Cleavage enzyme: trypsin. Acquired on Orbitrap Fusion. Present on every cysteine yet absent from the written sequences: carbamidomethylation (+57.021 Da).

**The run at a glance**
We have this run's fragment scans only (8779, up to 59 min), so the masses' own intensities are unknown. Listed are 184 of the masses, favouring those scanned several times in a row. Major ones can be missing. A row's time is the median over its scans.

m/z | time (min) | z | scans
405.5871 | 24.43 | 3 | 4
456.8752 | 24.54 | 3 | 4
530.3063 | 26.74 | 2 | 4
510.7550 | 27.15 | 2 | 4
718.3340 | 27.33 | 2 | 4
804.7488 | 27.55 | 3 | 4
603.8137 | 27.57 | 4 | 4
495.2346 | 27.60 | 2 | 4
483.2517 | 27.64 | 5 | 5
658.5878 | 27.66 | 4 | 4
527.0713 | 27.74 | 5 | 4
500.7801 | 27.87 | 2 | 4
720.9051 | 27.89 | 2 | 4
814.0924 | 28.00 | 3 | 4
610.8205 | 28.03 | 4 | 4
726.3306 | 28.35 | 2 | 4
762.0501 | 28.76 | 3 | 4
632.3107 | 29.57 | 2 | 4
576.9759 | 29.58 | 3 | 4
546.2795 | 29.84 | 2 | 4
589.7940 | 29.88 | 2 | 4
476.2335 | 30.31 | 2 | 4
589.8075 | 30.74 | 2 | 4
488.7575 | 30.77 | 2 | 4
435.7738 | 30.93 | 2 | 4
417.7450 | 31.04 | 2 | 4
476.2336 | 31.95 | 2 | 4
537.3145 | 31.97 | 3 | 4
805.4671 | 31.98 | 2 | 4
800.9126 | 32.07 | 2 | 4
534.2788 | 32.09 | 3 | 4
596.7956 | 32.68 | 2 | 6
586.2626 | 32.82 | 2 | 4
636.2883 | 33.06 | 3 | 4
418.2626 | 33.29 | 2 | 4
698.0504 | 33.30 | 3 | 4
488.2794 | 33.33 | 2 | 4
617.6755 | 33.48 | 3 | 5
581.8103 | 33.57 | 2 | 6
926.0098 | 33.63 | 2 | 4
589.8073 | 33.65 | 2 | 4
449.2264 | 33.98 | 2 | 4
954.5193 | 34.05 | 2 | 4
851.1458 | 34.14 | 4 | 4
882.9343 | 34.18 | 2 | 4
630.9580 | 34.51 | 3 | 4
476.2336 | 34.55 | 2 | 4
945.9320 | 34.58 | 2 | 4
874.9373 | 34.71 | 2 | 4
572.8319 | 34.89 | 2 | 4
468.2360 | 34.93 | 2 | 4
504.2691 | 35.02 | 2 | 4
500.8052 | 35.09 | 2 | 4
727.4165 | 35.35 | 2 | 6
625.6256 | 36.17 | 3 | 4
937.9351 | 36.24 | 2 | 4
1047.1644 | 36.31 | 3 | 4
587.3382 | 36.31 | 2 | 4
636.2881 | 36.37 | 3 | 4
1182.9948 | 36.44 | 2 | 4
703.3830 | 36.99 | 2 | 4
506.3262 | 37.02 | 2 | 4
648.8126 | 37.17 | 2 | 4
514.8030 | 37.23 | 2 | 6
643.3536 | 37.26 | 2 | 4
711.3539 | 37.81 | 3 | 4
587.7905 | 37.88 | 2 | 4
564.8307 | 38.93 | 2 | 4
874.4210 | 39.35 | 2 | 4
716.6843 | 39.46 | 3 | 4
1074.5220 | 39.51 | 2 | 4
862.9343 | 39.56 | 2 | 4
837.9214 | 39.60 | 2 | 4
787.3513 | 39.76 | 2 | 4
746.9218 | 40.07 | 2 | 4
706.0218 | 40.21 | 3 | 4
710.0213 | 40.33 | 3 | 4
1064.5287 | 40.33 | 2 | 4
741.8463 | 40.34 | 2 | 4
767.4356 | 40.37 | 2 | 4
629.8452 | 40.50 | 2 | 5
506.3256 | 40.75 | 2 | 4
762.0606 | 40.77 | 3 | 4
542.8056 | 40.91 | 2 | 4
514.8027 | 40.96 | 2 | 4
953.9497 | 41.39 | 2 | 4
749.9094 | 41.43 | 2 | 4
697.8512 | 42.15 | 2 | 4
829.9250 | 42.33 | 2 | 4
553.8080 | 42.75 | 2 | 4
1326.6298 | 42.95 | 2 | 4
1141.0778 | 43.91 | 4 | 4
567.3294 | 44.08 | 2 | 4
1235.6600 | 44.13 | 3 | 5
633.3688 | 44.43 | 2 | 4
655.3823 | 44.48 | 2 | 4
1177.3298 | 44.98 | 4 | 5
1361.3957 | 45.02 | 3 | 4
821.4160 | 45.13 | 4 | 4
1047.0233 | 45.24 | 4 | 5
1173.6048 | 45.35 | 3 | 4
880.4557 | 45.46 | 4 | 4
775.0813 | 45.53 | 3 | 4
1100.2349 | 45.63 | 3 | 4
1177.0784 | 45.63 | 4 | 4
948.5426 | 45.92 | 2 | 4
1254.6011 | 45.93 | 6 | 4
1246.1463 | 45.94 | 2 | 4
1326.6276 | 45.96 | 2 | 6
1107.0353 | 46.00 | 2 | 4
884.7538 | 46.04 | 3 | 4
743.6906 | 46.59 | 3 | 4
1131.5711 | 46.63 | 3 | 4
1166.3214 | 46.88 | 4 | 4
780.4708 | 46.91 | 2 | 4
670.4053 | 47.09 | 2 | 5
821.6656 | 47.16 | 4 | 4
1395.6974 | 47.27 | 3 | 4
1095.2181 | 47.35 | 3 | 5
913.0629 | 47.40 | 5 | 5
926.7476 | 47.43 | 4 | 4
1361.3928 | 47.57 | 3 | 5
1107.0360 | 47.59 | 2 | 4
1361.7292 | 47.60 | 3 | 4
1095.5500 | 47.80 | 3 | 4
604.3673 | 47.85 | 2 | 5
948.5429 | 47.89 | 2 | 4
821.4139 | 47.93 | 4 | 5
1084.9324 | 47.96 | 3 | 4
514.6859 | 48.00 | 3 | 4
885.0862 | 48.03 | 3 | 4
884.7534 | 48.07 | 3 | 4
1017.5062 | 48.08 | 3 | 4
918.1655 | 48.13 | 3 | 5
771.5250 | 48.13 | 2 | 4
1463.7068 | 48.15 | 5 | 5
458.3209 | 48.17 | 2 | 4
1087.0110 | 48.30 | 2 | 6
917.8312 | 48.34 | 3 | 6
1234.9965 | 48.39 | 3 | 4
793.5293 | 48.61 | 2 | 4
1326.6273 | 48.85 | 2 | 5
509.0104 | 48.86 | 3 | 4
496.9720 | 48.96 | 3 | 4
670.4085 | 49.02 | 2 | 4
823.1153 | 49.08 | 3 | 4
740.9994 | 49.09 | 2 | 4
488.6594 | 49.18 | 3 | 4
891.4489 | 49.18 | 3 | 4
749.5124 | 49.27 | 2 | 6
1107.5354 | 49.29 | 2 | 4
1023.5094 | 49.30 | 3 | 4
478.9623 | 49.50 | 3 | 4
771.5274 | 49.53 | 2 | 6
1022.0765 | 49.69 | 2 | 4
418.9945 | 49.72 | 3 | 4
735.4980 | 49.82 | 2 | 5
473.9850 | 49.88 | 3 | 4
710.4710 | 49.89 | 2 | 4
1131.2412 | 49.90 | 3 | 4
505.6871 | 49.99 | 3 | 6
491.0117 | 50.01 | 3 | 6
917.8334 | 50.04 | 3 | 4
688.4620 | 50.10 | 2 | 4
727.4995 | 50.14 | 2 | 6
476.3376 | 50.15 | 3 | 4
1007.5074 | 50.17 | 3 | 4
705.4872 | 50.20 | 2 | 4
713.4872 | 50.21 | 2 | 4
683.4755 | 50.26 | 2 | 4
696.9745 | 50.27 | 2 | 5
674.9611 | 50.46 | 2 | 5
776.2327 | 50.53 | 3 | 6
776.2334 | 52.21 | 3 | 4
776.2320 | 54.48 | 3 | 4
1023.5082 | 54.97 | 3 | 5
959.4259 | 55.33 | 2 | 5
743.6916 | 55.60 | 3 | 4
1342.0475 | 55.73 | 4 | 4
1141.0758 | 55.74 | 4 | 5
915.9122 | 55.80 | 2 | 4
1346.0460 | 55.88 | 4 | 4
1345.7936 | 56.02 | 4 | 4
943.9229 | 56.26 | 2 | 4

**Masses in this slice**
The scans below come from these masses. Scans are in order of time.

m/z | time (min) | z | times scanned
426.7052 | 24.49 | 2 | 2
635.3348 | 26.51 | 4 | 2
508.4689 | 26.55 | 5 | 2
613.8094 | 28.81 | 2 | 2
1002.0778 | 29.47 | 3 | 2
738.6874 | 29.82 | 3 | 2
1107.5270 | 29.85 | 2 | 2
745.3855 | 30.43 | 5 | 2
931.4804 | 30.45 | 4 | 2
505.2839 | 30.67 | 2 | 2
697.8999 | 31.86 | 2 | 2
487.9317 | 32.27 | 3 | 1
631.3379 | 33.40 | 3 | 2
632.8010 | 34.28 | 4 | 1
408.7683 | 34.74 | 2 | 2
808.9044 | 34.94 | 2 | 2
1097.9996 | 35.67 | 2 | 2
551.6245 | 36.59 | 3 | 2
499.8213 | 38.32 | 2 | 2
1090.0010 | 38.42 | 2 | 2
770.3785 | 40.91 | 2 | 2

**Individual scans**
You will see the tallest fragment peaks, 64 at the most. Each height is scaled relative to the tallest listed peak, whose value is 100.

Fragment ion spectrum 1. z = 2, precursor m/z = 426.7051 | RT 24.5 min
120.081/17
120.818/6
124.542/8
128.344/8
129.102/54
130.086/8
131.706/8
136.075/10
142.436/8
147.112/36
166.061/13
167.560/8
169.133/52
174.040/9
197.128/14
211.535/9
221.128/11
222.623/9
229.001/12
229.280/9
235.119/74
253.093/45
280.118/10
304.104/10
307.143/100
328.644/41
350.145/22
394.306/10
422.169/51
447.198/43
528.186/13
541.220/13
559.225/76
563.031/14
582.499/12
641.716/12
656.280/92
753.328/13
Suggested sequence: VPPHDCK
Confidence in the match: 99%
Identified fragments: y_2 = 307.143; y_5 = 656.280; y_4 = 559.225; internal PH = 235.119; y_1-18 = 129.102; a_2 = 169.133; y_3 = 422.169; internal HD = 253.093; internal PPHD = 447.198; y_5^2 = 328.644; y_1 = 147.112; internal PHD = 350.145; b_2 = 197.128; y_4-18 = 541.220; y_6 = 753.328; y_4^2 = 280.118; y_1-17 = 130.086

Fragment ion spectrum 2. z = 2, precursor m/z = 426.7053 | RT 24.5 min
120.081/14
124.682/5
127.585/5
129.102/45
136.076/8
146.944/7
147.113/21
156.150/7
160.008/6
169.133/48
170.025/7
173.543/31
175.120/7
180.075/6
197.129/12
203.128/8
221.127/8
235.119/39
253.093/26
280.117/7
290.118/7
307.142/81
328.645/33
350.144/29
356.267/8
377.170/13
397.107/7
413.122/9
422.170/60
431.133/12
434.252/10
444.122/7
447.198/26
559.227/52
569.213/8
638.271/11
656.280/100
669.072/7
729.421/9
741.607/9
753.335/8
The same precursor as scan 1 and at about the same time. The peaks in common include that scan's y_1, y_2, y_3, y_4, y_4^2, y_5, y_5^2 and y_6.
Suggested sequence: VPPHDCK
Confidence in the match: 99%
Identified fragments: y_5 = 656.280; y_2 = 307.142; y_3 = 422.170; y_4 = 559.227; a_2 = 169.133; y_1-18 = 129.102; internal PH = 235.119; y_5^2 = 328.645; internal PHD = 350.144; internal HD = 253.093; internal PPHD = 447.198; y_1 = 147.113; y_6^2 = 377.170; b_2 = 197.129; y_5-18 = 638.271; internal HDC = 413.122; y_6 = 753.335; y_4^2 = 280.117; y_2-17 = 290.118

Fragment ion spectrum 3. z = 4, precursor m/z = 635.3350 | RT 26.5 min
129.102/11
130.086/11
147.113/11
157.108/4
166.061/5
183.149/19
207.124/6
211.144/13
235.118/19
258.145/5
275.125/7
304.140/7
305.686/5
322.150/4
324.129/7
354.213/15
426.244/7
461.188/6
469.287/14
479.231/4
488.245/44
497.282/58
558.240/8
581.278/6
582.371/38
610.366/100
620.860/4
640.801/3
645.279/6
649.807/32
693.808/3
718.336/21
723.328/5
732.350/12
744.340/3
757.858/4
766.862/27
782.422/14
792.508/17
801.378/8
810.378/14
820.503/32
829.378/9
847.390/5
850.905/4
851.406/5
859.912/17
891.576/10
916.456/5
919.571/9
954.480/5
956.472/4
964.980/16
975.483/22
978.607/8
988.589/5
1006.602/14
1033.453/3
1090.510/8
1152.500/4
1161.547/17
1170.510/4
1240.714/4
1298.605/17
Suggested sequence: RPTAAIPIVSPHHADSRPANSSEK
Confidence in the match: 99%
Identified fragments: b_6 = 610.366; b_5 = 497.282; y_9^2 = 488.245; a_6 = 582.371; y_12^2 = 649.807; b_8 = 820.503; y_14^2 = 766.862; y_9 = 975.483; y_13^2 = 718.336; internal IP-28 = 183.149; internal PH = 235.118; y_12 = 1298.605; y_16^2 = 859.912; y_11 = 1161.547; a_8 = 792.508; y_18^2 = 964.980; b_7^2 = 354.213; y_15^2 = 810.378; b_10 = 1006.602; a_5 = 469.287; b_15^2 = 782.422; internal IP = 211.144; y_7 = 732.350; y_1-18 = 129.102; y_1 = 147.113; y_1-17 = 130.086; a_9 = 891.576; b_9 = 919.571; y_15-18^2 = 801.378; internal PHHAD = 558.240; y_10 = 1090.510; a_10 = 978.607; b_4 = 426.244; internal HAD = 324.129; internal HH = 275.125; internal SPH-18 = 304.140; internal HHAD = 461.188; y_11^2 = 581.278; internal PH-28 = 207.124; b_10-18 = 988.589; y_2-18 = 258.145; y_17^2 = 916.456; y_16-17^2 = 851.406; b_6^2 = 305.686; b_12 = 1240.714; y_14-18^2 = 757.858; y_13^3 = 479.231; y_18-17^2 = 956.472; internal SPH = 322.150; y_16-18^2 = 850.905; b_12^2 = 620.860; y_12-18^2 = 640.801

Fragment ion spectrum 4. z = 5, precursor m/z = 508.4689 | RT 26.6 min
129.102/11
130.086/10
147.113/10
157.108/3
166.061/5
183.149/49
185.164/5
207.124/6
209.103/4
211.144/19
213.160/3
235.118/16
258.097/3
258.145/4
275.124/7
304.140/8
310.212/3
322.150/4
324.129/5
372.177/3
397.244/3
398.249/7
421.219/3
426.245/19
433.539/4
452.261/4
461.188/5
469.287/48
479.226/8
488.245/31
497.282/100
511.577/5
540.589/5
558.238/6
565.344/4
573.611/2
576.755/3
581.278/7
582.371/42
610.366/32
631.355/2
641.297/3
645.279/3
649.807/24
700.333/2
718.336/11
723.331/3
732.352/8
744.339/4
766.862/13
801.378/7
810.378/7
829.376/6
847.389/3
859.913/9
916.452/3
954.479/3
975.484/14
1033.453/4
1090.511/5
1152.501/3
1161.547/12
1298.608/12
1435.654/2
The same neutral mass as scan 3, at another charge and at about the same time. Shared peaks include that scan's y_12, y_12^2, y_13^2, y_13^3, y_14^2, y_15^2, y_16^2 and y_17^2.
Suggested sequence: RPTAAIPIVSPHHADSRPANSSEK
Confidence in the match: 99%
Identified fragments: b_5 = 497.282; internal IP-28 = 183.149; a_5 = 469.287; a_6 = 582.371; b_6 = 610.366; y_9^2 = 488.245; y_12^2 = 649.807; b_4 = 426.245; internal IP = 211.144; internal PH = 235.118; y_9 = 975.484; y_14^2 = 766.862; y_11 = 1161.547; y_12 = 1298.608; y_1-18 = 129.102; y_13^2 = 718.336; y_1 = 147.113; y_1-17 = 130.086; y_16^2 = 859.913; y_7 = 732.352; y_13^3 = 479.226; internal SPH-18 = 304.140; y_15^2 = 810.378; y_11^2 = 581.278; a_4 = 398.249; y_15-18^2 = 801.378; internal HH = 275.124; internal PHHAD = 558.238; internal PH-28 = 207.124; internal HHAD = 461.188; y_10 = 1090.511; internal IV-28 = 185.164; y_14^3 = 511.577; internal HAD = 324.129; y_15^3 = 540.589; y_2-18 = 258.145; y_12^3 = 433.539; internal HA = 209.103; internal SPH = 322.150; internal PIVS = 397.244; internal PIV = 310.212; y_12-17^2 = 641.297; internal PHH = 372.177; y_17^2 = 916.452; internal VSPH = 421.219; internal IV = 213.160; y_13 = 1435.654; y_16^3 = 573.611; internal PIVSPH = 631.355

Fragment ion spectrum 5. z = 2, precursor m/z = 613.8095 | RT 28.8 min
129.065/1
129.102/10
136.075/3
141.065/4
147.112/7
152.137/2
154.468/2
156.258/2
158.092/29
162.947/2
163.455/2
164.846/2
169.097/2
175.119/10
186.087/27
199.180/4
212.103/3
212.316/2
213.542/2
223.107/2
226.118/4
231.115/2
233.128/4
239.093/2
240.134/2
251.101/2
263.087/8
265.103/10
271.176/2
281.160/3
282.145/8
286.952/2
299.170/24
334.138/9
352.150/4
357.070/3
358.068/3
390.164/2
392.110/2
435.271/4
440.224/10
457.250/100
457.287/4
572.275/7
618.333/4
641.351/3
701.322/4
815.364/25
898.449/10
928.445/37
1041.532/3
Suggested sequence: NAIINEDPNAR
Confidence in the match: 99%
Identified fragments: y_4 = 457.250; y_8 = 928.445; a_2 = 158.092; b_2 = 186.087; y_7 = 815.364; b_3 = 299.170; y_4-17 = 440.224; y_1 = 175.119; b_3-17 = 282.145; y_5 = 572.275; y_6 = 701.322; y_9 = 1041.532; b_3-18 = 281.160; internal PN = 212.103; a_3 = 271.176

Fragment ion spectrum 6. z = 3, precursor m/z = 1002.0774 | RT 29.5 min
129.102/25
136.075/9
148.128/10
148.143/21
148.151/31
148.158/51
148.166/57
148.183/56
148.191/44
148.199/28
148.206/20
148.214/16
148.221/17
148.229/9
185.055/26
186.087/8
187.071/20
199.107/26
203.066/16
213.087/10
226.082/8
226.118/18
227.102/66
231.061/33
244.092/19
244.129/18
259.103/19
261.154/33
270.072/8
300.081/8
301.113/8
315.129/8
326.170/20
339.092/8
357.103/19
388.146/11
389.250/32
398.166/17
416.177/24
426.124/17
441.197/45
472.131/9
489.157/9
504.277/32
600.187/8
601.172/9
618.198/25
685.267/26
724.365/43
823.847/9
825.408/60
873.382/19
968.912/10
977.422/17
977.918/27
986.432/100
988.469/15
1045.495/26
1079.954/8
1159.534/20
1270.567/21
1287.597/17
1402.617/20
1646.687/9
Suggested sequence: DDSGNETGAGEPEVDEDQNGYTGYDKNK
Confidence in the match: 99%
Identified fragments: y_17^2 = 986.432; internal EP = 227.102; y_7 = 825.408; internal PEVD = 441.197; y_6 = 724.365; b_2 = 231.061; y_2 = 261.154; y_3 = 389.250; y_4 = 504.277; y_17-17^2 = 977.918; y_9 = 1045.495; internal EP-28 = 199.107; internal PEVDED = 685.267; y_1-18 = 129.102; b_6 = 618.198; y_11-17 = 1270.567; internal PEV = 326.170; internal GE = 187.071; y_12 = 1402.617; y_10 = 1159.534; internal SGN = 259.103; internal NE = 244.092; y_15^2 = 873.382; b_4-18 = 357.103; y_2-17 = 244.129; y_11 = 1287.597; y_17-18^2 = 977.422; a_2 = 203.066; y_8 = 988.469; internal SGNE = 388.146; b_6-17 = 601.172; b_5 = 489.157; y_14 = 1646.687; b_5-17 = 472.131; immonium Y = 136.075; y_14^2 = 823.847; b_6-18 = 600.187; internal GAG = 186.087; internal GNE = 301.113; b_3-18 = 300.081; internal NE-18 = 226.082; internal GAGE = 315.129

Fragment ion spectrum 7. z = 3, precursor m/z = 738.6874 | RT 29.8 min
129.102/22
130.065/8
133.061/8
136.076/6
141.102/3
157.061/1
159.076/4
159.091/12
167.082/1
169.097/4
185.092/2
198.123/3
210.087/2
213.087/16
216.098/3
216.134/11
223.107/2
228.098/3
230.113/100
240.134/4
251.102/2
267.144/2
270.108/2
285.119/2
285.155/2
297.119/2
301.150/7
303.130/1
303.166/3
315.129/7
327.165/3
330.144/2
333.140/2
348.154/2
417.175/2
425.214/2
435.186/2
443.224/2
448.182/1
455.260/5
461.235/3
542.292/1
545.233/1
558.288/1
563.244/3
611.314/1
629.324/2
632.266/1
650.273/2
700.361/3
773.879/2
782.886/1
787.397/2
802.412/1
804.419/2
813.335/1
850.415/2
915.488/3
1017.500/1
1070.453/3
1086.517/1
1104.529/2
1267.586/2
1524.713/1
Suggested sequence: ASSSKPAASKPSYSQSYWAPN
Confidence in the match: 99%
Identified fragments: y_2 = 230.113; y_2-17 = 213.087; immonium W = 159.091; internal SK = 216.134; y_1 = 133.061; b_4-18 = 315.129; y_3 = 301.150; immonium Y = 136.076; internal PAASK = 455.260; internal PA = 169.097; internal PAA = 240.134; b_2 = 159.076; internal PA-28 = 141.102; b_5 = 461.235; b_3-18 = 228.098; internal SK-18 = 198.123; b_10 = 915.488; b_8 = 700.361; internal PAAS = 327.165; internal PSYSQ = 563.244; internal SQ = 216.098; internal SSK = 303.166; internal SSK-18 = 285.155; b_9 = 787.397; internal SY-28 = 223.107; internal PSY-18 = 330.144; internal PS = 185.092; b_7 = 629.324; internal PSY = 348.154; b_4 = 333.140; internal PSYS = 435.186; internal SQS-18 = 285.119; internal PSYSQS = 650.273; internal SY = 251.102; b_16-18^2 = 773.879; b_5-18 = 443.224; b_16^2 = 782.886; b_7-18 = 611.314; internal SQS = 303.130; b_6 = 558.288; internal PS-18 = 167.082

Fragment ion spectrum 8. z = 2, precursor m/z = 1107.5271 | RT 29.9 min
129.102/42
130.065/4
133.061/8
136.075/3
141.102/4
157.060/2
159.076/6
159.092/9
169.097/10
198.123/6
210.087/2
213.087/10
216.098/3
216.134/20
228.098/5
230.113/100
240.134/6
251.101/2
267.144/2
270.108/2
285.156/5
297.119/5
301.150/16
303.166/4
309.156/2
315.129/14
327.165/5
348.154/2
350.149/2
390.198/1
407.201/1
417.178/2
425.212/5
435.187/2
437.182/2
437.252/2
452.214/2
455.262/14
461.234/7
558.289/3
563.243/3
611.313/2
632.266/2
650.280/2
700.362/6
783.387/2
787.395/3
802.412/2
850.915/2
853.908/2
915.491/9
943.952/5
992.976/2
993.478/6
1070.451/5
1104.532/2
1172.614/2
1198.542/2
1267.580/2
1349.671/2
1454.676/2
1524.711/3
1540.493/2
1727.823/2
Same neutral mass as scan 7, at another charge and at about the same time. Shared peaks include that scan's b_5, b_6, b_8, b_9, b_10, y_1, y_2 and y_3.
Suggested sequence: ASSSKPAASKPSYSQSYWAPN
Confidence in the match: 99%
Identified fragments: y_2 = 230.113; internal SK = 216.134; y_3 = 301.150; b_4-18 = 315.129; internal PAASK = 455.262; internal PA = 169.097; y_2-17 = 213.087; b_10 = 915.491; immonium W = 159.092; y_1 = 133.061; b_5 = 461.234; b_2 = 159.076; internal PAA = 240.134; b_8 = 700.362; internal SK-18 = 198.123; internal PAAS = 327.165; b_3-18 = 228.098; internal SSK-18 = 285.156; internal PA-28 = 141.102; internal SSK = 303.166; internal PSYSQ = 563.243; immonium Y = 136.075; b_9 = 787.395; b_6 = 558.289; internal SQ = 216.098; internal YW = 350.149; internal PSYSQS = 650.280; internal PSY = 348.154; internal SYW = 437.182; internal PSYS = 435.187; b_19^2 = 992.976; b_17 = 1727.823; b_7-18 = 611.313; b_14 = 1349.671; internal SY = 251.101; internal SSSK = 390.198

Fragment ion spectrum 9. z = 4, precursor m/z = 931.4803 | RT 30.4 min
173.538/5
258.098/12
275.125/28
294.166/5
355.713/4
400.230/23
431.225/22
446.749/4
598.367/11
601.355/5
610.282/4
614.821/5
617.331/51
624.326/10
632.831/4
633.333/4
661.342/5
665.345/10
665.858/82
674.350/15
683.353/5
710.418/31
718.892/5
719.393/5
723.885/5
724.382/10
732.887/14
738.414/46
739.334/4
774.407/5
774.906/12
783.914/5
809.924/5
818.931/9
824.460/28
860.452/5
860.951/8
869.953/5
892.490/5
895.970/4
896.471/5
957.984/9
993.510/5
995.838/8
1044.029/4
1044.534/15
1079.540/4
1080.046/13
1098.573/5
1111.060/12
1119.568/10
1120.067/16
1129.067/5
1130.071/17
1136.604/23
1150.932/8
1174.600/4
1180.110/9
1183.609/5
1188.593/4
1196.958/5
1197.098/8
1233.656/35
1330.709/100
Suggested sequence: HHRPPIPGPSTSTVTATATTASSHPPPSQPEVVPQR
Confidence in the match: 99%
Identified fragments: y_12 = 1330.709; y_12^2 = 665.858; y_11^2 = 617.331; b_6 = 738.414; y_11 = 1233.656; a_6 = 710.418; y_7 = 824.460; b_2 = 275.125; y_10 = 1136.604; y_3 = 400.230; b_3 = 431.225; y_22^2 = 1130.071; b_23-17^2 = 1120.067; b_13-18^2 = 674.350; b_14^2 = 732.887; b_15-17^2 = 774.906; y_5 = 598.367; y_10-17 = 1119.568; b_14-17^2 = 724.382; b_16^2 = 818.931; y_18^2 = 957.984; b_17-18^2 M+1 = 860.951; b_24^2 = 1197.098; y_30^3 = 995.838; b_13^2 = 683.353; b_18-18^2 M+1 = 896.471; b_8 = 892.490; y_19^2 = 993.510; b_14-18^2 = 723.885; b_35^3 = 1183.609; b_16-18^2 = 809.924; internal HR = 294.166; b_15-18^2 = 774.407; b_17-18^2 = 860.452; y_20^2 = 1044.029; b_24-17^2 = 1188.593; b_12^2 M+1 = 633.333; b_8^2 = 446.749; y_21^2 = 1079.540; b_18-18^2 = 895.970; b_12^2 = 632.831

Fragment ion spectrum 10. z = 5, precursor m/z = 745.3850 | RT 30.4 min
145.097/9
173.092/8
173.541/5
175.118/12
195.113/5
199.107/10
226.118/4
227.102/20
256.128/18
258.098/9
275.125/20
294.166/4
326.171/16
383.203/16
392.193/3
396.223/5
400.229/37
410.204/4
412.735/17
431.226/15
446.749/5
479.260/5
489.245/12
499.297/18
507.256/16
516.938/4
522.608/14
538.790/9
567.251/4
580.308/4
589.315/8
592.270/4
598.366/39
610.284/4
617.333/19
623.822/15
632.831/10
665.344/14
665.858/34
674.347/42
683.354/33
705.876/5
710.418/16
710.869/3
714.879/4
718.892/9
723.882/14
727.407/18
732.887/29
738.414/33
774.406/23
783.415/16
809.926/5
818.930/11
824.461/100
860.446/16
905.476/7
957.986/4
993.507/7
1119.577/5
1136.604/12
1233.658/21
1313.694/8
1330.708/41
Same neutral mass as scan 9, in a different charge state and at about the same time. Shared peaks include that scan's y_7, y_10, y_11, y_11^2, y_12, y_12^2, y_18^2 and y_19^2.
Suggested sequence: HHRPPIPGPSTSTVTATATTASSHPPPSQPEVVPQR
Confidence in the match: 99%
Identified fragments: y_7 = 824.461; b_13-18^2 = 674.347; y_12 = 1330.708; y_5 = 598.366; y_3 = 400.229; y_12^2 = 665.858; b_13^2 = 683.354; b_6 = 738.414; b_14^2 = 732.887; b_15-18^2 = 774.406; y_11 = 1233.658; internal PE = 227.102; b_2 = 275.125; y_11^2 = 617.333; y_6 = 727.407; y_4 = 499.297; b_4-17^2 = 256.128; y_7^2 = 412.735; internal PPPSQ = 507.256; internal PEV = 326.171; b_15^2 = 783.415; a_6 = 710.418; y_3-17 = 383.203; b_17-18^2 = 860.446; b_3 = 431.226; b_12-18^2 = 623.822; b_14-18^2 = 723.882; b_15^3 = 522.608; y_10 = 1136.604; y_1 = 175.118; b_16^2 = 818.930; internal PE-28 = 199.107; b_12^2 = 632.831; internal TA-28 = 145.097; b_10^2 = 538.790; internal TA = 173.092; b_11^2 = 589.315; y_12-17 = 1313.694; y_19^2 = 993.507; internal PP = 195.113; b_8^2 = 446.749; b_16-18^2 = 809.926; y_10-17 = 1119.577; y_18^2 = 957.986; internal HR = 294.166; b_11-18^2 = 580.308; internal PPSQ = 410.204; internal QP = 226.118

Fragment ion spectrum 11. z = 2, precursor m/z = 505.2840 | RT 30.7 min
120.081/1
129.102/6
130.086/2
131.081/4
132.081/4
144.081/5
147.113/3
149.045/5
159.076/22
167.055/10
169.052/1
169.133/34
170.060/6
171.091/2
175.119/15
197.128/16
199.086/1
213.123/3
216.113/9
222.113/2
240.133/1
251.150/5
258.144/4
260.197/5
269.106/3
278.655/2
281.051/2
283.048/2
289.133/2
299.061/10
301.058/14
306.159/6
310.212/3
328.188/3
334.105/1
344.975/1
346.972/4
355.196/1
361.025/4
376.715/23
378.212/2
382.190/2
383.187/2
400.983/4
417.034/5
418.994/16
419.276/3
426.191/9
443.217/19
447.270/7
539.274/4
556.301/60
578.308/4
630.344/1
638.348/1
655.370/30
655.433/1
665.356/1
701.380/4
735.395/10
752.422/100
Suggested sequence: TGVPVLHMR
Confidence in the match: 99%
Identified fragments: y_6 = 752.422; y_4 = 556.301; internal VP-28 = 169.133; y_5 = 655.370; y_6^2 = 376.715; b_2 = 159.076; y_3 = 443.217; internal VP = 197.128; y_1 = 175.119; y_6-17 = 735.395; y_3-17 = 426.191; internal PVLH = 447.270; y_2 = 306.159; internal LH = 251.150; y_4-17 = 539.274; internal PVLHM = 578.308; a_2 = 131.081; b_3 = 258.144; y_5^2 = 328.188; internal PVL = 310.212; internal HM = 269.106; y_2-17 = 289.133; internal LHM = 382.190; y_4^2 = 278.655; y_5-17 = 638.348; b_3-18 = 240.133; b_4 = 355.196

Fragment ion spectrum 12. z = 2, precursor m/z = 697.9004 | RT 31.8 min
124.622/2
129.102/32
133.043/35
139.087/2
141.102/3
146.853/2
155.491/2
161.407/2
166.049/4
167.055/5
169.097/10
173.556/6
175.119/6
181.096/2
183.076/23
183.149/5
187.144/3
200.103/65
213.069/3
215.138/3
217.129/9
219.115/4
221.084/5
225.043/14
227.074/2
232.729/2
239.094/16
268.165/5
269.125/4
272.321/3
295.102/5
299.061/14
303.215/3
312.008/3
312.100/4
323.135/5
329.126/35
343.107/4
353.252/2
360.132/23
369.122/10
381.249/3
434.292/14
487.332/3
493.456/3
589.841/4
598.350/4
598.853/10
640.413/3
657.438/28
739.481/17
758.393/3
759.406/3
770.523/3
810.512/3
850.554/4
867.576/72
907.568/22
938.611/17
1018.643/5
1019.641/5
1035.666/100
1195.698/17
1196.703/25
Suggested sequence: AQCPAPIGLALRK
Confidence in the match: 99%
Identified fragments: y_10 = 1035.666; y_8 = 867.576; b_2 = 200.103; internal CPA = 329.126; immonium C(cam) = 133.043; y_1-18 = 129.102; y_6 = 657.438; b_2-17 = 183.076; b_3 = 360.132; y_9 = 938.611; y_11 = 1195.698; y_8^2 = 434.292; internal PA = 169.097; y_10-17 M+1 = 1019.641; internal PIG = 268.165; y_10-17 = 1018.643; y_8-17 = 850.554; y_11^2 = 598.350; b_3-17 = 343.107; y_11-17^2 = 589.841; internal PA-28 = 141.102; y_4 = 487.332; y_7 = 770.523; y_6-17 = 640.413; y_2 = 303.215; internal PIGL = 381.249

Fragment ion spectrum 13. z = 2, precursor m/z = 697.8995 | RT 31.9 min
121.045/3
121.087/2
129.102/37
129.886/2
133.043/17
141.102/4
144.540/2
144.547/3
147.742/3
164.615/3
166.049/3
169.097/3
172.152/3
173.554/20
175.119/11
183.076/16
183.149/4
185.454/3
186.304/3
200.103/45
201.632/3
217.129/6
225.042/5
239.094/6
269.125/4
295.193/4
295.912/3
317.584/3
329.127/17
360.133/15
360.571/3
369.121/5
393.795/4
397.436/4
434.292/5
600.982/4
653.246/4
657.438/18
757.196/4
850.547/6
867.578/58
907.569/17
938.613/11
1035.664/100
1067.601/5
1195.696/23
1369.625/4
The same precursor as scan 12 and at about the same time. Shared peaks include that scan's b_2, b_3, y_6, y_8, y_8^2, y_9, y_10 and y_11.
Suggested sequence: AQCPAPIGLALRK
Confidence in the match: 90%
Identified fragments: y_10 = 1035.664; y_8 = 867.578; b_2 = 200.103; y_1-18 = 129.102; y_11 = 1195.696; y_6 = 657.438; internal CPA = 329.127; immonium C(cam) = 133.043; b_2-17 = 183.076; b_3 = 360.133; y_9 = 938.613; y_8-17 = 850.547; y_8^2 = 434.292; internal PA-28 = 141.102; internal PA = 169.097

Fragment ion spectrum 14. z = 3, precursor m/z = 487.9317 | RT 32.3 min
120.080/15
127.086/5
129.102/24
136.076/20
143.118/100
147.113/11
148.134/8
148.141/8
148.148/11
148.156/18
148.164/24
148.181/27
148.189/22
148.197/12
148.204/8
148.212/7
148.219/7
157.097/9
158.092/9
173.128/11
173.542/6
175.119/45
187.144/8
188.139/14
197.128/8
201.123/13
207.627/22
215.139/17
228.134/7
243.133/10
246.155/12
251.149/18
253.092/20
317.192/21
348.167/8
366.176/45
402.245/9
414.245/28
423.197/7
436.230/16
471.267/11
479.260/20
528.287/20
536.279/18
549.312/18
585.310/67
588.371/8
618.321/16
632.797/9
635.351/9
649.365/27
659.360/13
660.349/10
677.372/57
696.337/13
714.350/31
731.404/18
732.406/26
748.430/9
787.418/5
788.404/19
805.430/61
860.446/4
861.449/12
Suggested sequence: LHDILGVEGGGPAAR
Confidence in the match: 99%
Identified fragments: y_7 = 585.310; b_3 = 366.176; y_1 = 175.119; y_8 = 714.350; y_4 = 414.245; b_6 = 649.365; y_4^2 = 207.627; y_3 = 317.192; y_6 = 528.287; b_4 = 479.260; b_2 = 251.149; y_8-18 = 696.337; y_2 = 246.155; y_5 = 471.267; y_1-17 = 158.092; b_7 = 748.430; b_3-18 = 348.167

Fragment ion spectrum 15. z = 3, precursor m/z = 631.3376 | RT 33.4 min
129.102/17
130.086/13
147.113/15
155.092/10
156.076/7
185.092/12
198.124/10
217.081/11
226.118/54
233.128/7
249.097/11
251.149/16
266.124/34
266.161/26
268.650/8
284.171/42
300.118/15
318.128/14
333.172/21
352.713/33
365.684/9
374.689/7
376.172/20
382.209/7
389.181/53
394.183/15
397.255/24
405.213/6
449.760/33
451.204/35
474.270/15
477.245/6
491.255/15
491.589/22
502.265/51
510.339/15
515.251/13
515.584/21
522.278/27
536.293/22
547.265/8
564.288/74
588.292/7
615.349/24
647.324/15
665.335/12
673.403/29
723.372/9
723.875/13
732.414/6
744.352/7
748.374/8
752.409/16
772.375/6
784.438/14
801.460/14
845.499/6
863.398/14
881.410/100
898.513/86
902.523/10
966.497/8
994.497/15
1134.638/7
Suggested sequence: HQQGITTDIPQYIIHK
Confidence in the match: 99%
Identified fragments: b_8 = 881.410; y_7 = 898.513; b_5 = 564.288; internal PQ = 226.118; internal PQY = 389.181; internal IPQY = 502.265; y_2 = 284.171; b_4 = 451.204; b_2 = 266.124; y_7^2 = 449.760; y_5 = 673.403; y_2-18 = 266.161; internal PQYII = 615.349; y_3 = 397.255; a_5 = 536.293; b_6^2 = 333.172; b_3-18 = 376.172; y_1-18 = 129.102; internal IH = 251.149; internal PQYIIH = 752.409; y_1 = 147.113; b_3 = 394.183; y_4 = 510.339; b_6-18 = 647.324; internal TTD-18 = 300.118; b_9 = 994.497; internal TTD = 318.128; y_6 = 801.460; y_6-17 = 784.438; b_8-18 = 863.398; y_1-17 = 130.086; b_6 = 665.335; internal TD = 217.081; b_2-17 = 249.097; internal PQ-28 = 198.124; b_13^2 = 748.374; a_9 = 966.497; b_5-17 = 547.265; b_7-18^2 = 374.689; internal QYI = 405.213

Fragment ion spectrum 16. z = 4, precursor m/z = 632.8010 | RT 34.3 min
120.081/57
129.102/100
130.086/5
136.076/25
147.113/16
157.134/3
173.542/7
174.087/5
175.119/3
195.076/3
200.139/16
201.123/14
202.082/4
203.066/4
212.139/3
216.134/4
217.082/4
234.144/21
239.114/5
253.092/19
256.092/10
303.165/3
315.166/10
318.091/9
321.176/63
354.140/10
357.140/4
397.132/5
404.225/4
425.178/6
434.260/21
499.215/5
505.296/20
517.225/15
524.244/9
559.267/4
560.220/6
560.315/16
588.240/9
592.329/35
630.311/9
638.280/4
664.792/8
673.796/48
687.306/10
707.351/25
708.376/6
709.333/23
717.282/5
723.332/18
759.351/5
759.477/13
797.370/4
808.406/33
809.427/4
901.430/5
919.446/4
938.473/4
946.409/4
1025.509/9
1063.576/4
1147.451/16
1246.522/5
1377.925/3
Suggested sequence: AKDSDLEYATHDVFQTDSAISSK
Confidence in the match: 99%
Identified fragments: y_1-18 = 129.102; y_3 = 321.176; immonium F = 120.081; b_12^2 = 673.796; y_6 = 592.329; y_8 = 808.406; immonium Y = 136.076; y_7 = 707.351; y_13-17^2 = 709.333; y_2 = 234.144; y_4 = 434.260; y_5 = 505.296; internal HD = 253.092; b_13^2 = 723.332; y_1 = 147.113; b_2 = 200.139; b_5 = 517.225; internal IS = 201.123; internal THD = 354.140; b_3 = 315.166; b_6 = 630.311; internal DSD = 318.091; b_12-18^2 = 664.792; internal ATHD = 425.178; y_1-17 = 130.086; internal TH = 239.114; b_5-18 = 499.215; b_7 = 759.351; y_2-18 = 216.134; internal DS = 203.066; internal TD = 217.082; y_3-18 = 303.165

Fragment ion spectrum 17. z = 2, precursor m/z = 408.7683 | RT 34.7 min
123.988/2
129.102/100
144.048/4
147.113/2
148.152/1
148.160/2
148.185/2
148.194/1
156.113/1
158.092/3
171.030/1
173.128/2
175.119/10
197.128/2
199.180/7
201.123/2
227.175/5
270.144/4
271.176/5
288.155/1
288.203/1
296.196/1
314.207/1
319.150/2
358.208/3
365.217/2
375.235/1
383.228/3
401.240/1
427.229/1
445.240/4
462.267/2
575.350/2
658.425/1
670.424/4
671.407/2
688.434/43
Suggested sequence: KLISSLR
Confidence in the match: 50%
Alternatives: KILSSLR, 50%
The sequence fits with Ile and with Leu.
Identified fragments under the best match: y_6 = 688.434; y_1 = 175.119; y_2-17 = 271.176; y_4-17 = 445.240; internal ISS-18 = 270.144; y_6-18 = 670.424; y_1-17 = 158.092; y_3-17 = 358.208; y_5 = 575.350; y_4 = 462.267; y_6-17 = 671.407; internal LISS = 401.240; internal LIS = 314.207; y_2 = 288.203; y_3 = 375.235; internal ISS = 288.155; internal LIS-18 = 296.196

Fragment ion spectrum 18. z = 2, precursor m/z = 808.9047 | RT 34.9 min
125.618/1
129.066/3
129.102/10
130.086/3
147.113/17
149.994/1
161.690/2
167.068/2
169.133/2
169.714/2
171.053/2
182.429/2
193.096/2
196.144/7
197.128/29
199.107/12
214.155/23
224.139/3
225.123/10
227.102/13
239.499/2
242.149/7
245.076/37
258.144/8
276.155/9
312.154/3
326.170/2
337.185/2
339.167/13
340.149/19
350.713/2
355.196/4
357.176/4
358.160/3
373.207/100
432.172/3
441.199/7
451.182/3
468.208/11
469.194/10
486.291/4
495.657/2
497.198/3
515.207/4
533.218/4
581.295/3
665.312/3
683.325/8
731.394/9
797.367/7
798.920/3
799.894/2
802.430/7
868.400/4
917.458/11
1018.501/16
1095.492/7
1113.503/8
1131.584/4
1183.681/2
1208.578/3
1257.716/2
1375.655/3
Suggested sequence: QLDELTDASASIPEK
Confidence in the match: 99%
Identified fragments: y_3 = 373.207; internal DE = 245.076; a_2 = 214.155; b_3-17 = 340.149; y_1 = 147.113; y_10 = 1018.501; internal PE = 227.102; b_3-18 = 339.167; internal PE-28 = 199.107; b_4-18 = 468.208; y_9 = 917.458; b_4-17 = 469.194; b_2-17 = 225.123; y_1-18 = 129.102; y_7 = 731.394; y_2 = 276.155; b_6-17 = 683.325; b_11-18 = 1113.503; y_2-18 = 258.144; b_7-18 = 797.367; y_8 = 802.430; b_2 = 242.149; y_11 = 1131.584; b_3 = 357.176; y_4 = 486.291; b_8-18 = 868.400; y_3-18 = 355.196; internal LDE = 358.160; y_1-17 = 130.086; b_2-18 = 224.139; y_13 = 1375.655; b_5-18 = 581.295; prec-18^2 = 799.894

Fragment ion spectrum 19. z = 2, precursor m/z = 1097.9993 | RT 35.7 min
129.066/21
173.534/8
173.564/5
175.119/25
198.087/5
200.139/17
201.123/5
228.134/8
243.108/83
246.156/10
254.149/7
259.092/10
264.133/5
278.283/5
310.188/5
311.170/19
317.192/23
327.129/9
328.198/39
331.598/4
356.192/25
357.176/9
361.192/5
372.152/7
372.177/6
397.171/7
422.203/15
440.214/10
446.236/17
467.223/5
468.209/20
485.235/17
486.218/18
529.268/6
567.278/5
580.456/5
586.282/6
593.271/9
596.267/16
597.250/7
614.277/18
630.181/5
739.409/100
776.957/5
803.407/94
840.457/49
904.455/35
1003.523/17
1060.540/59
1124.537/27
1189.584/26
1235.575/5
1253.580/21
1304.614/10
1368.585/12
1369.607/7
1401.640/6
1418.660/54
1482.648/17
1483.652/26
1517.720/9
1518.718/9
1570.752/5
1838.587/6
Suggested sequence: GANIEEVNDEGYTPLM[Oxidation]EAAR
Confidence in the match: 75%
Alternatives: GANLEEVNDEGYTPLM[Oxidation]EAAR, 25%
The sequence fits with Ile and with Leu.
Identified fragments under the best match: y_7-64 = 739.409; y_7 = 803.407; b_3 = 243.108; y_10-64 = 1060.540; y_13-64 = 1418.660; y_8-64 = 840.457; a_4 = 328.198; y_8 = 904.455; y_10 = 1124.537; y_11-64 = 1189.584; y_13 M+1 = 1483.652; b_4 = 356.192; y_1 = 175.119; y_3 = 317.192; y_11 = 1253.580; b_2 = 129.066; b_5-17 = 468.209; b_6 = 614.277; internal NIEE = 486.218; y_4 = 446.236; b_5 = 485.235; internal NI-28 = 200.139; y_13 = 1482.648; y_9-64 = 1003.523; b_6-18 = 596.267; internal EE = 259.092; y_12-64 = 1304.614; y_2 = 246.156; y_14-64 M+1 = 1518.718; y_14-64 = 1517.720; internal NIE = 357.176; y_5 = 593.271; internal NI = 228.134; b_6-17 = 597.250; y_5-64 = 529.268; internal IEE = 372.177; a_6 = 586.282; b_5-18 = 467.223; y_11-18 = 1235.575

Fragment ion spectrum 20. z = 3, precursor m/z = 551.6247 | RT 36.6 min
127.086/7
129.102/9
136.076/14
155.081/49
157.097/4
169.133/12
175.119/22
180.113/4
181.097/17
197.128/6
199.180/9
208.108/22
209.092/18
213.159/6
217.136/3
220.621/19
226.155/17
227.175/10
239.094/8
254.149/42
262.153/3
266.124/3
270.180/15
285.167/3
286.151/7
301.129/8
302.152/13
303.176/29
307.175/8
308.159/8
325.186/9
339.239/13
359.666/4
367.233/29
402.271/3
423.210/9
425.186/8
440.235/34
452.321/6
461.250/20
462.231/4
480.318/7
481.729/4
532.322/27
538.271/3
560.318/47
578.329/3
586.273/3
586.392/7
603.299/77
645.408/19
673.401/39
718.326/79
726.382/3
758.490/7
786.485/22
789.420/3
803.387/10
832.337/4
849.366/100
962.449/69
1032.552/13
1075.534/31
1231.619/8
Suggested sequence: QPVPGVLLMDYHQR
Confidence in the match: 99%
Identified fragments: y_6 = 849.366; y_5 = 718.326; y_4 = 603.299; y_7 = 962.449; internal PG = 155.081; b_6-18 = 560.318; internal VPG = 254.149; b_7-18 = 673.401; y_3 = 440.235; y_8 = 1075.534; y_2 = 303.176; internal PGVL = 367.233; b_2-18 = 208.108; y_1 = 175.119; b_8-18 = 786.485; b_5-18 = 461.250; y_3^2 = 220.621; b_2-17 = 209.092; internal GVL = 270.180; immonium Y = 136.076; b_10-18 = 1032.552; y_4^2 = 302.152; internal PV-28 = 169.133; internal LL = 227.175; b_3 = 325.186; y_3-17 = 423.210; internal LL-28 = 199.180; internal GV-28 = 129.102; y_10 = 1231.619; b_3-17 = 308.159; b_3-18 = 307.175; y_6^2 = 425.186; internal YH = 301.129; internal PGVLL = 480.318; internal PG-28 = 127.086; y_2-17 = 286.151; internal PV = 197.128; internal VL = 213.159; y_7^2 = 481.729; y_5^2 = 359.666; internal GV = 157.097; b_5-17 = 462.231; y_6-17 = 832.337; y_8^2 = 538.271; internal HQ = 266.124; y_2-18 = 285.167; b_6 = 578.329; y_4-17 = 586.273

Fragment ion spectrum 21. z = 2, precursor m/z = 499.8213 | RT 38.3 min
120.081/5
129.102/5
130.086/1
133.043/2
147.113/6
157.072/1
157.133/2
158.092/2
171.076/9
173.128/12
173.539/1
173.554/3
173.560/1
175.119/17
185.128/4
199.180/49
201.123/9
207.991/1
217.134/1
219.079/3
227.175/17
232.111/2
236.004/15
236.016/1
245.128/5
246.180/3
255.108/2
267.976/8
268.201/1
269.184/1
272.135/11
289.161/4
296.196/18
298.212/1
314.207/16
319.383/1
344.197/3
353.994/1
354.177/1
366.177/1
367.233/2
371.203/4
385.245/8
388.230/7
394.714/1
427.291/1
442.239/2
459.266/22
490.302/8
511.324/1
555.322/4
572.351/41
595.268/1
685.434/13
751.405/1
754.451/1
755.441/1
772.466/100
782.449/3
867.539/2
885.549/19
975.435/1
Suggested sequence: ILSILAVNR
Confidence in the match: 99%
Identified fragments: y_7 = 772.466; a_2 = 199.180; y_5 = 572.351; y_4 = 459.266; y_8 = 885.549; b_3-18 = 296.196; b_2 = 227.175; y_1 = 175.119; b_3 = 314.207; y_6 = 685.434; internal LS-28 = 173.128; y_2-17 = 272.135; internal LS = 201.123; internal SILA = 385.245; y_3 = 388.230; y_5-17 = 555.322; y_3-17 = 371.203; y_2 = 289.161; internal LA = 185.128; y_1-17 = 158.092; internal LA-28 = 157.133; y_4-17 = 442.239; y_8-18 = 867.539; y_7-17 = 755.441; internal ILA = 298.212; y_7-18 = 754.451; b_4 = 427.291

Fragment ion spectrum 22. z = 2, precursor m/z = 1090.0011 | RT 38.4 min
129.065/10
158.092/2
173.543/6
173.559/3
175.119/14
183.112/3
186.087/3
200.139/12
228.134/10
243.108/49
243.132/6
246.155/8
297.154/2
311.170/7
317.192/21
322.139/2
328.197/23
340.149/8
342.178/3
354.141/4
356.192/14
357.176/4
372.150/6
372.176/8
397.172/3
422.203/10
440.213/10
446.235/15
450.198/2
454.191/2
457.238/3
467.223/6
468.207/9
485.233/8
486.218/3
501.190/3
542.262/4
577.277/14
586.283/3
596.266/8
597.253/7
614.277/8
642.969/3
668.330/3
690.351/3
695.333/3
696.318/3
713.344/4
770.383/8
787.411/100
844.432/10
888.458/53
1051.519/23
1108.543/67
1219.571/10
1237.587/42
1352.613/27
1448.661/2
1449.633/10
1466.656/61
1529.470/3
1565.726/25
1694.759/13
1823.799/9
Suggested sequence: GANIEEVNDEGYTPLMEAAR
Confidence in the match: 75%
Alternatives: GANLEEVNDEGYTPLMEAAR, 25%
The sequence fits with Ile and with Leu.
Identified fragments under the best match: y_7 = 787.411; y_10 = 1108.543; y_13 = 1466.656; y_8 = 888.458; b_3 = 243.108; y_11 = 1237.587; y_12 = 1352.613; y_14 = 1565.726; y_9 = 1051.519; a_4 = 328.197; y_3 = 317.192; y_4 = 446.235; b_4 = 356.192; y_1 = 175.119; y_5 = 577.277; y_15 = 1694.759; internal NI-28 = 200.139; y_11-18 = 1219.571; internal NI = 228.134; y_13-17 = 1449.633; b_2 = 129.065; y_16 = 1823.799; b_5-17 = 468.207; y_2 = 246.155; y_7-17 = 770.383; b_5 = 485.233; b_6 = 614.277; internal IEE = 372.176; b_6-18 = 596.266; b_6-17 = 597.253; b_5-18 = 467.223; internal IE = 243.132; internal NIE = 357.176; internal PLMEA = 542.262; b_7 = 713.344; a_5 = 457.238; b_7-18 = 695.333; internal NIEE = 486.218; b_7-17 = 696.318; internal AN = 186.087; a_6 = 586.283; internal GYT = 322.139; y_1-17 = 158.092

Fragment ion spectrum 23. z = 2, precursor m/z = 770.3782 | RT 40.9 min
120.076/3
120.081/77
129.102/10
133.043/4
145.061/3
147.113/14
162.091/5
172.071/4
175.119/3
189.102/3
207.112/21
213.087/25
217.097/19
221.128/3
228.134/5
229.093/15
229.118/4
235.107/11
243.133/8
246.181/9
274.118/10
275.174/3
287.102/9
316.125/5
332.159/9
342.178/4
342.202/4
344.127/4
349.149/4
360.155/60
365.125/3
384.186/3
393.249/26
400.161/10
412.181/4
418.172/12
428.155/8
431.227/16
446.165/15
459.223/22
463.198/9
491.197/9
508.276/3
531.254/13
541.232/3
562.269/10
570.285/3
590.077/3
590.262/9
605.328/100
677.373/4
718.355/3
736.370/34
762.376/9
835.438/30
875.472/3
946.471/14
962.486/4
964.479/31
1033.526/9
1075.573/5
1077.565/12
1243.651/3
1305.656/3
Suggested sequence: FSGGNLEVMPDFVK
Confidence in the match: 99%
Identified fragments: y_5 = 605.328; immonium F = 120.081; internal PDF = 360.155; y_6 = 736.370; y_8 = 964.479; y_7 = 835.438; y_3 = 393.249; internal PD = 213.087; internal PDFV = 459.223; a_2 = 207.112; b_2-18 = 217.097; b_5-17 = 446.165; internal GGN = 229.093; y_1 = 147.113; y_8-18 = 946.471; y_9 = 1077.565; b_2 = 235.107; b_3-18 = 274.118; y_1-18 = 129.102; b_5 = 463.198; y_2 = 246.181; internal MPDF = 491.197; internal LE = 243.133; internal NL = 228.134; internal SGGN = 316.125; internal GN = 172.071; internal GGNL = 342.178; internal EV = 229.118; internal LEV = 342.202; internal MPD = 344.127; b_4 = 349.149; y_4 = 508.276; y_12 = 1305.656; internal SG = 145.061; y_6-18 = 718.355

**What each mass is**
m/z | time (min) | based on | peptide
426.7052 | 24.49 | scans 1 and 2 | VPPHDCK
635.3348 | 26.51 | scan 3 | RPTAAIPIVSPHHADSRPANSSEK
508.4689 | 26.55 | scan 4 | RPTAAIPIVSPHHADSRPANSSEK
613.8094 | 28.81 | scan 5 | NAIINEDPNAR
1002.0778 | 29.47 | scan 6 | DDSGNETGAGEPEVDEDQNGYTGYDKNK
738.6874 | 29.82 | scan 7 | ASSSKPAASKPSYSQSYWAPN
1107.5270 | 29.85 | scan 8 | ASSSKPAASKPSYSQSYWAPN
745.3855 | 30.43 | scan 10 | HHRPPIPGPSTSTVTATATTASSHPPPSQPEVVPQR
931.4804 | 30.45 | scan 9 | HHRPPIPGPSTSTVTATATTASSHPPPSQPEVVPQR
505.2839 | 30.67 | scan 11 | TGVPVLHMR
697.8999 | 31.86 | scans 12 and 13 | AQCPAPIGLALRK
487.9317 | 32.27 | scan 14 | LHDILGVEGGGPAAR
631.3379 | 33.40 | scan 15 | HQQGITTDIPQYIIHK
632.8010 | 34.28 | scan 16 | AKDSDLEYATHDVFQTDSAISSK
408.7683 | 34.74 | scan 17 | KLISSLR (I or L uncertain)
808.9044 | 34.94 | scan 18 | QLDELTDASASIPEK
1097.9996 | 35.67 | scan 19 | GANIEEVNDEGYTPLM[Oxidation]EAAR (I or L uncertain)
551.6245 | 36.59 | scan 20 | QPVPGVLLMDYHQR
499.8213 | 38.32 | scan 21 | ILSILAVNR
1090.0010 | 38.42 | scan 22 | GANIEEVNDEGYTPLMEAAR (I or L uncertain)
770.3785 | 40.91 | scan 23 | FSGGNLEVMPDFVK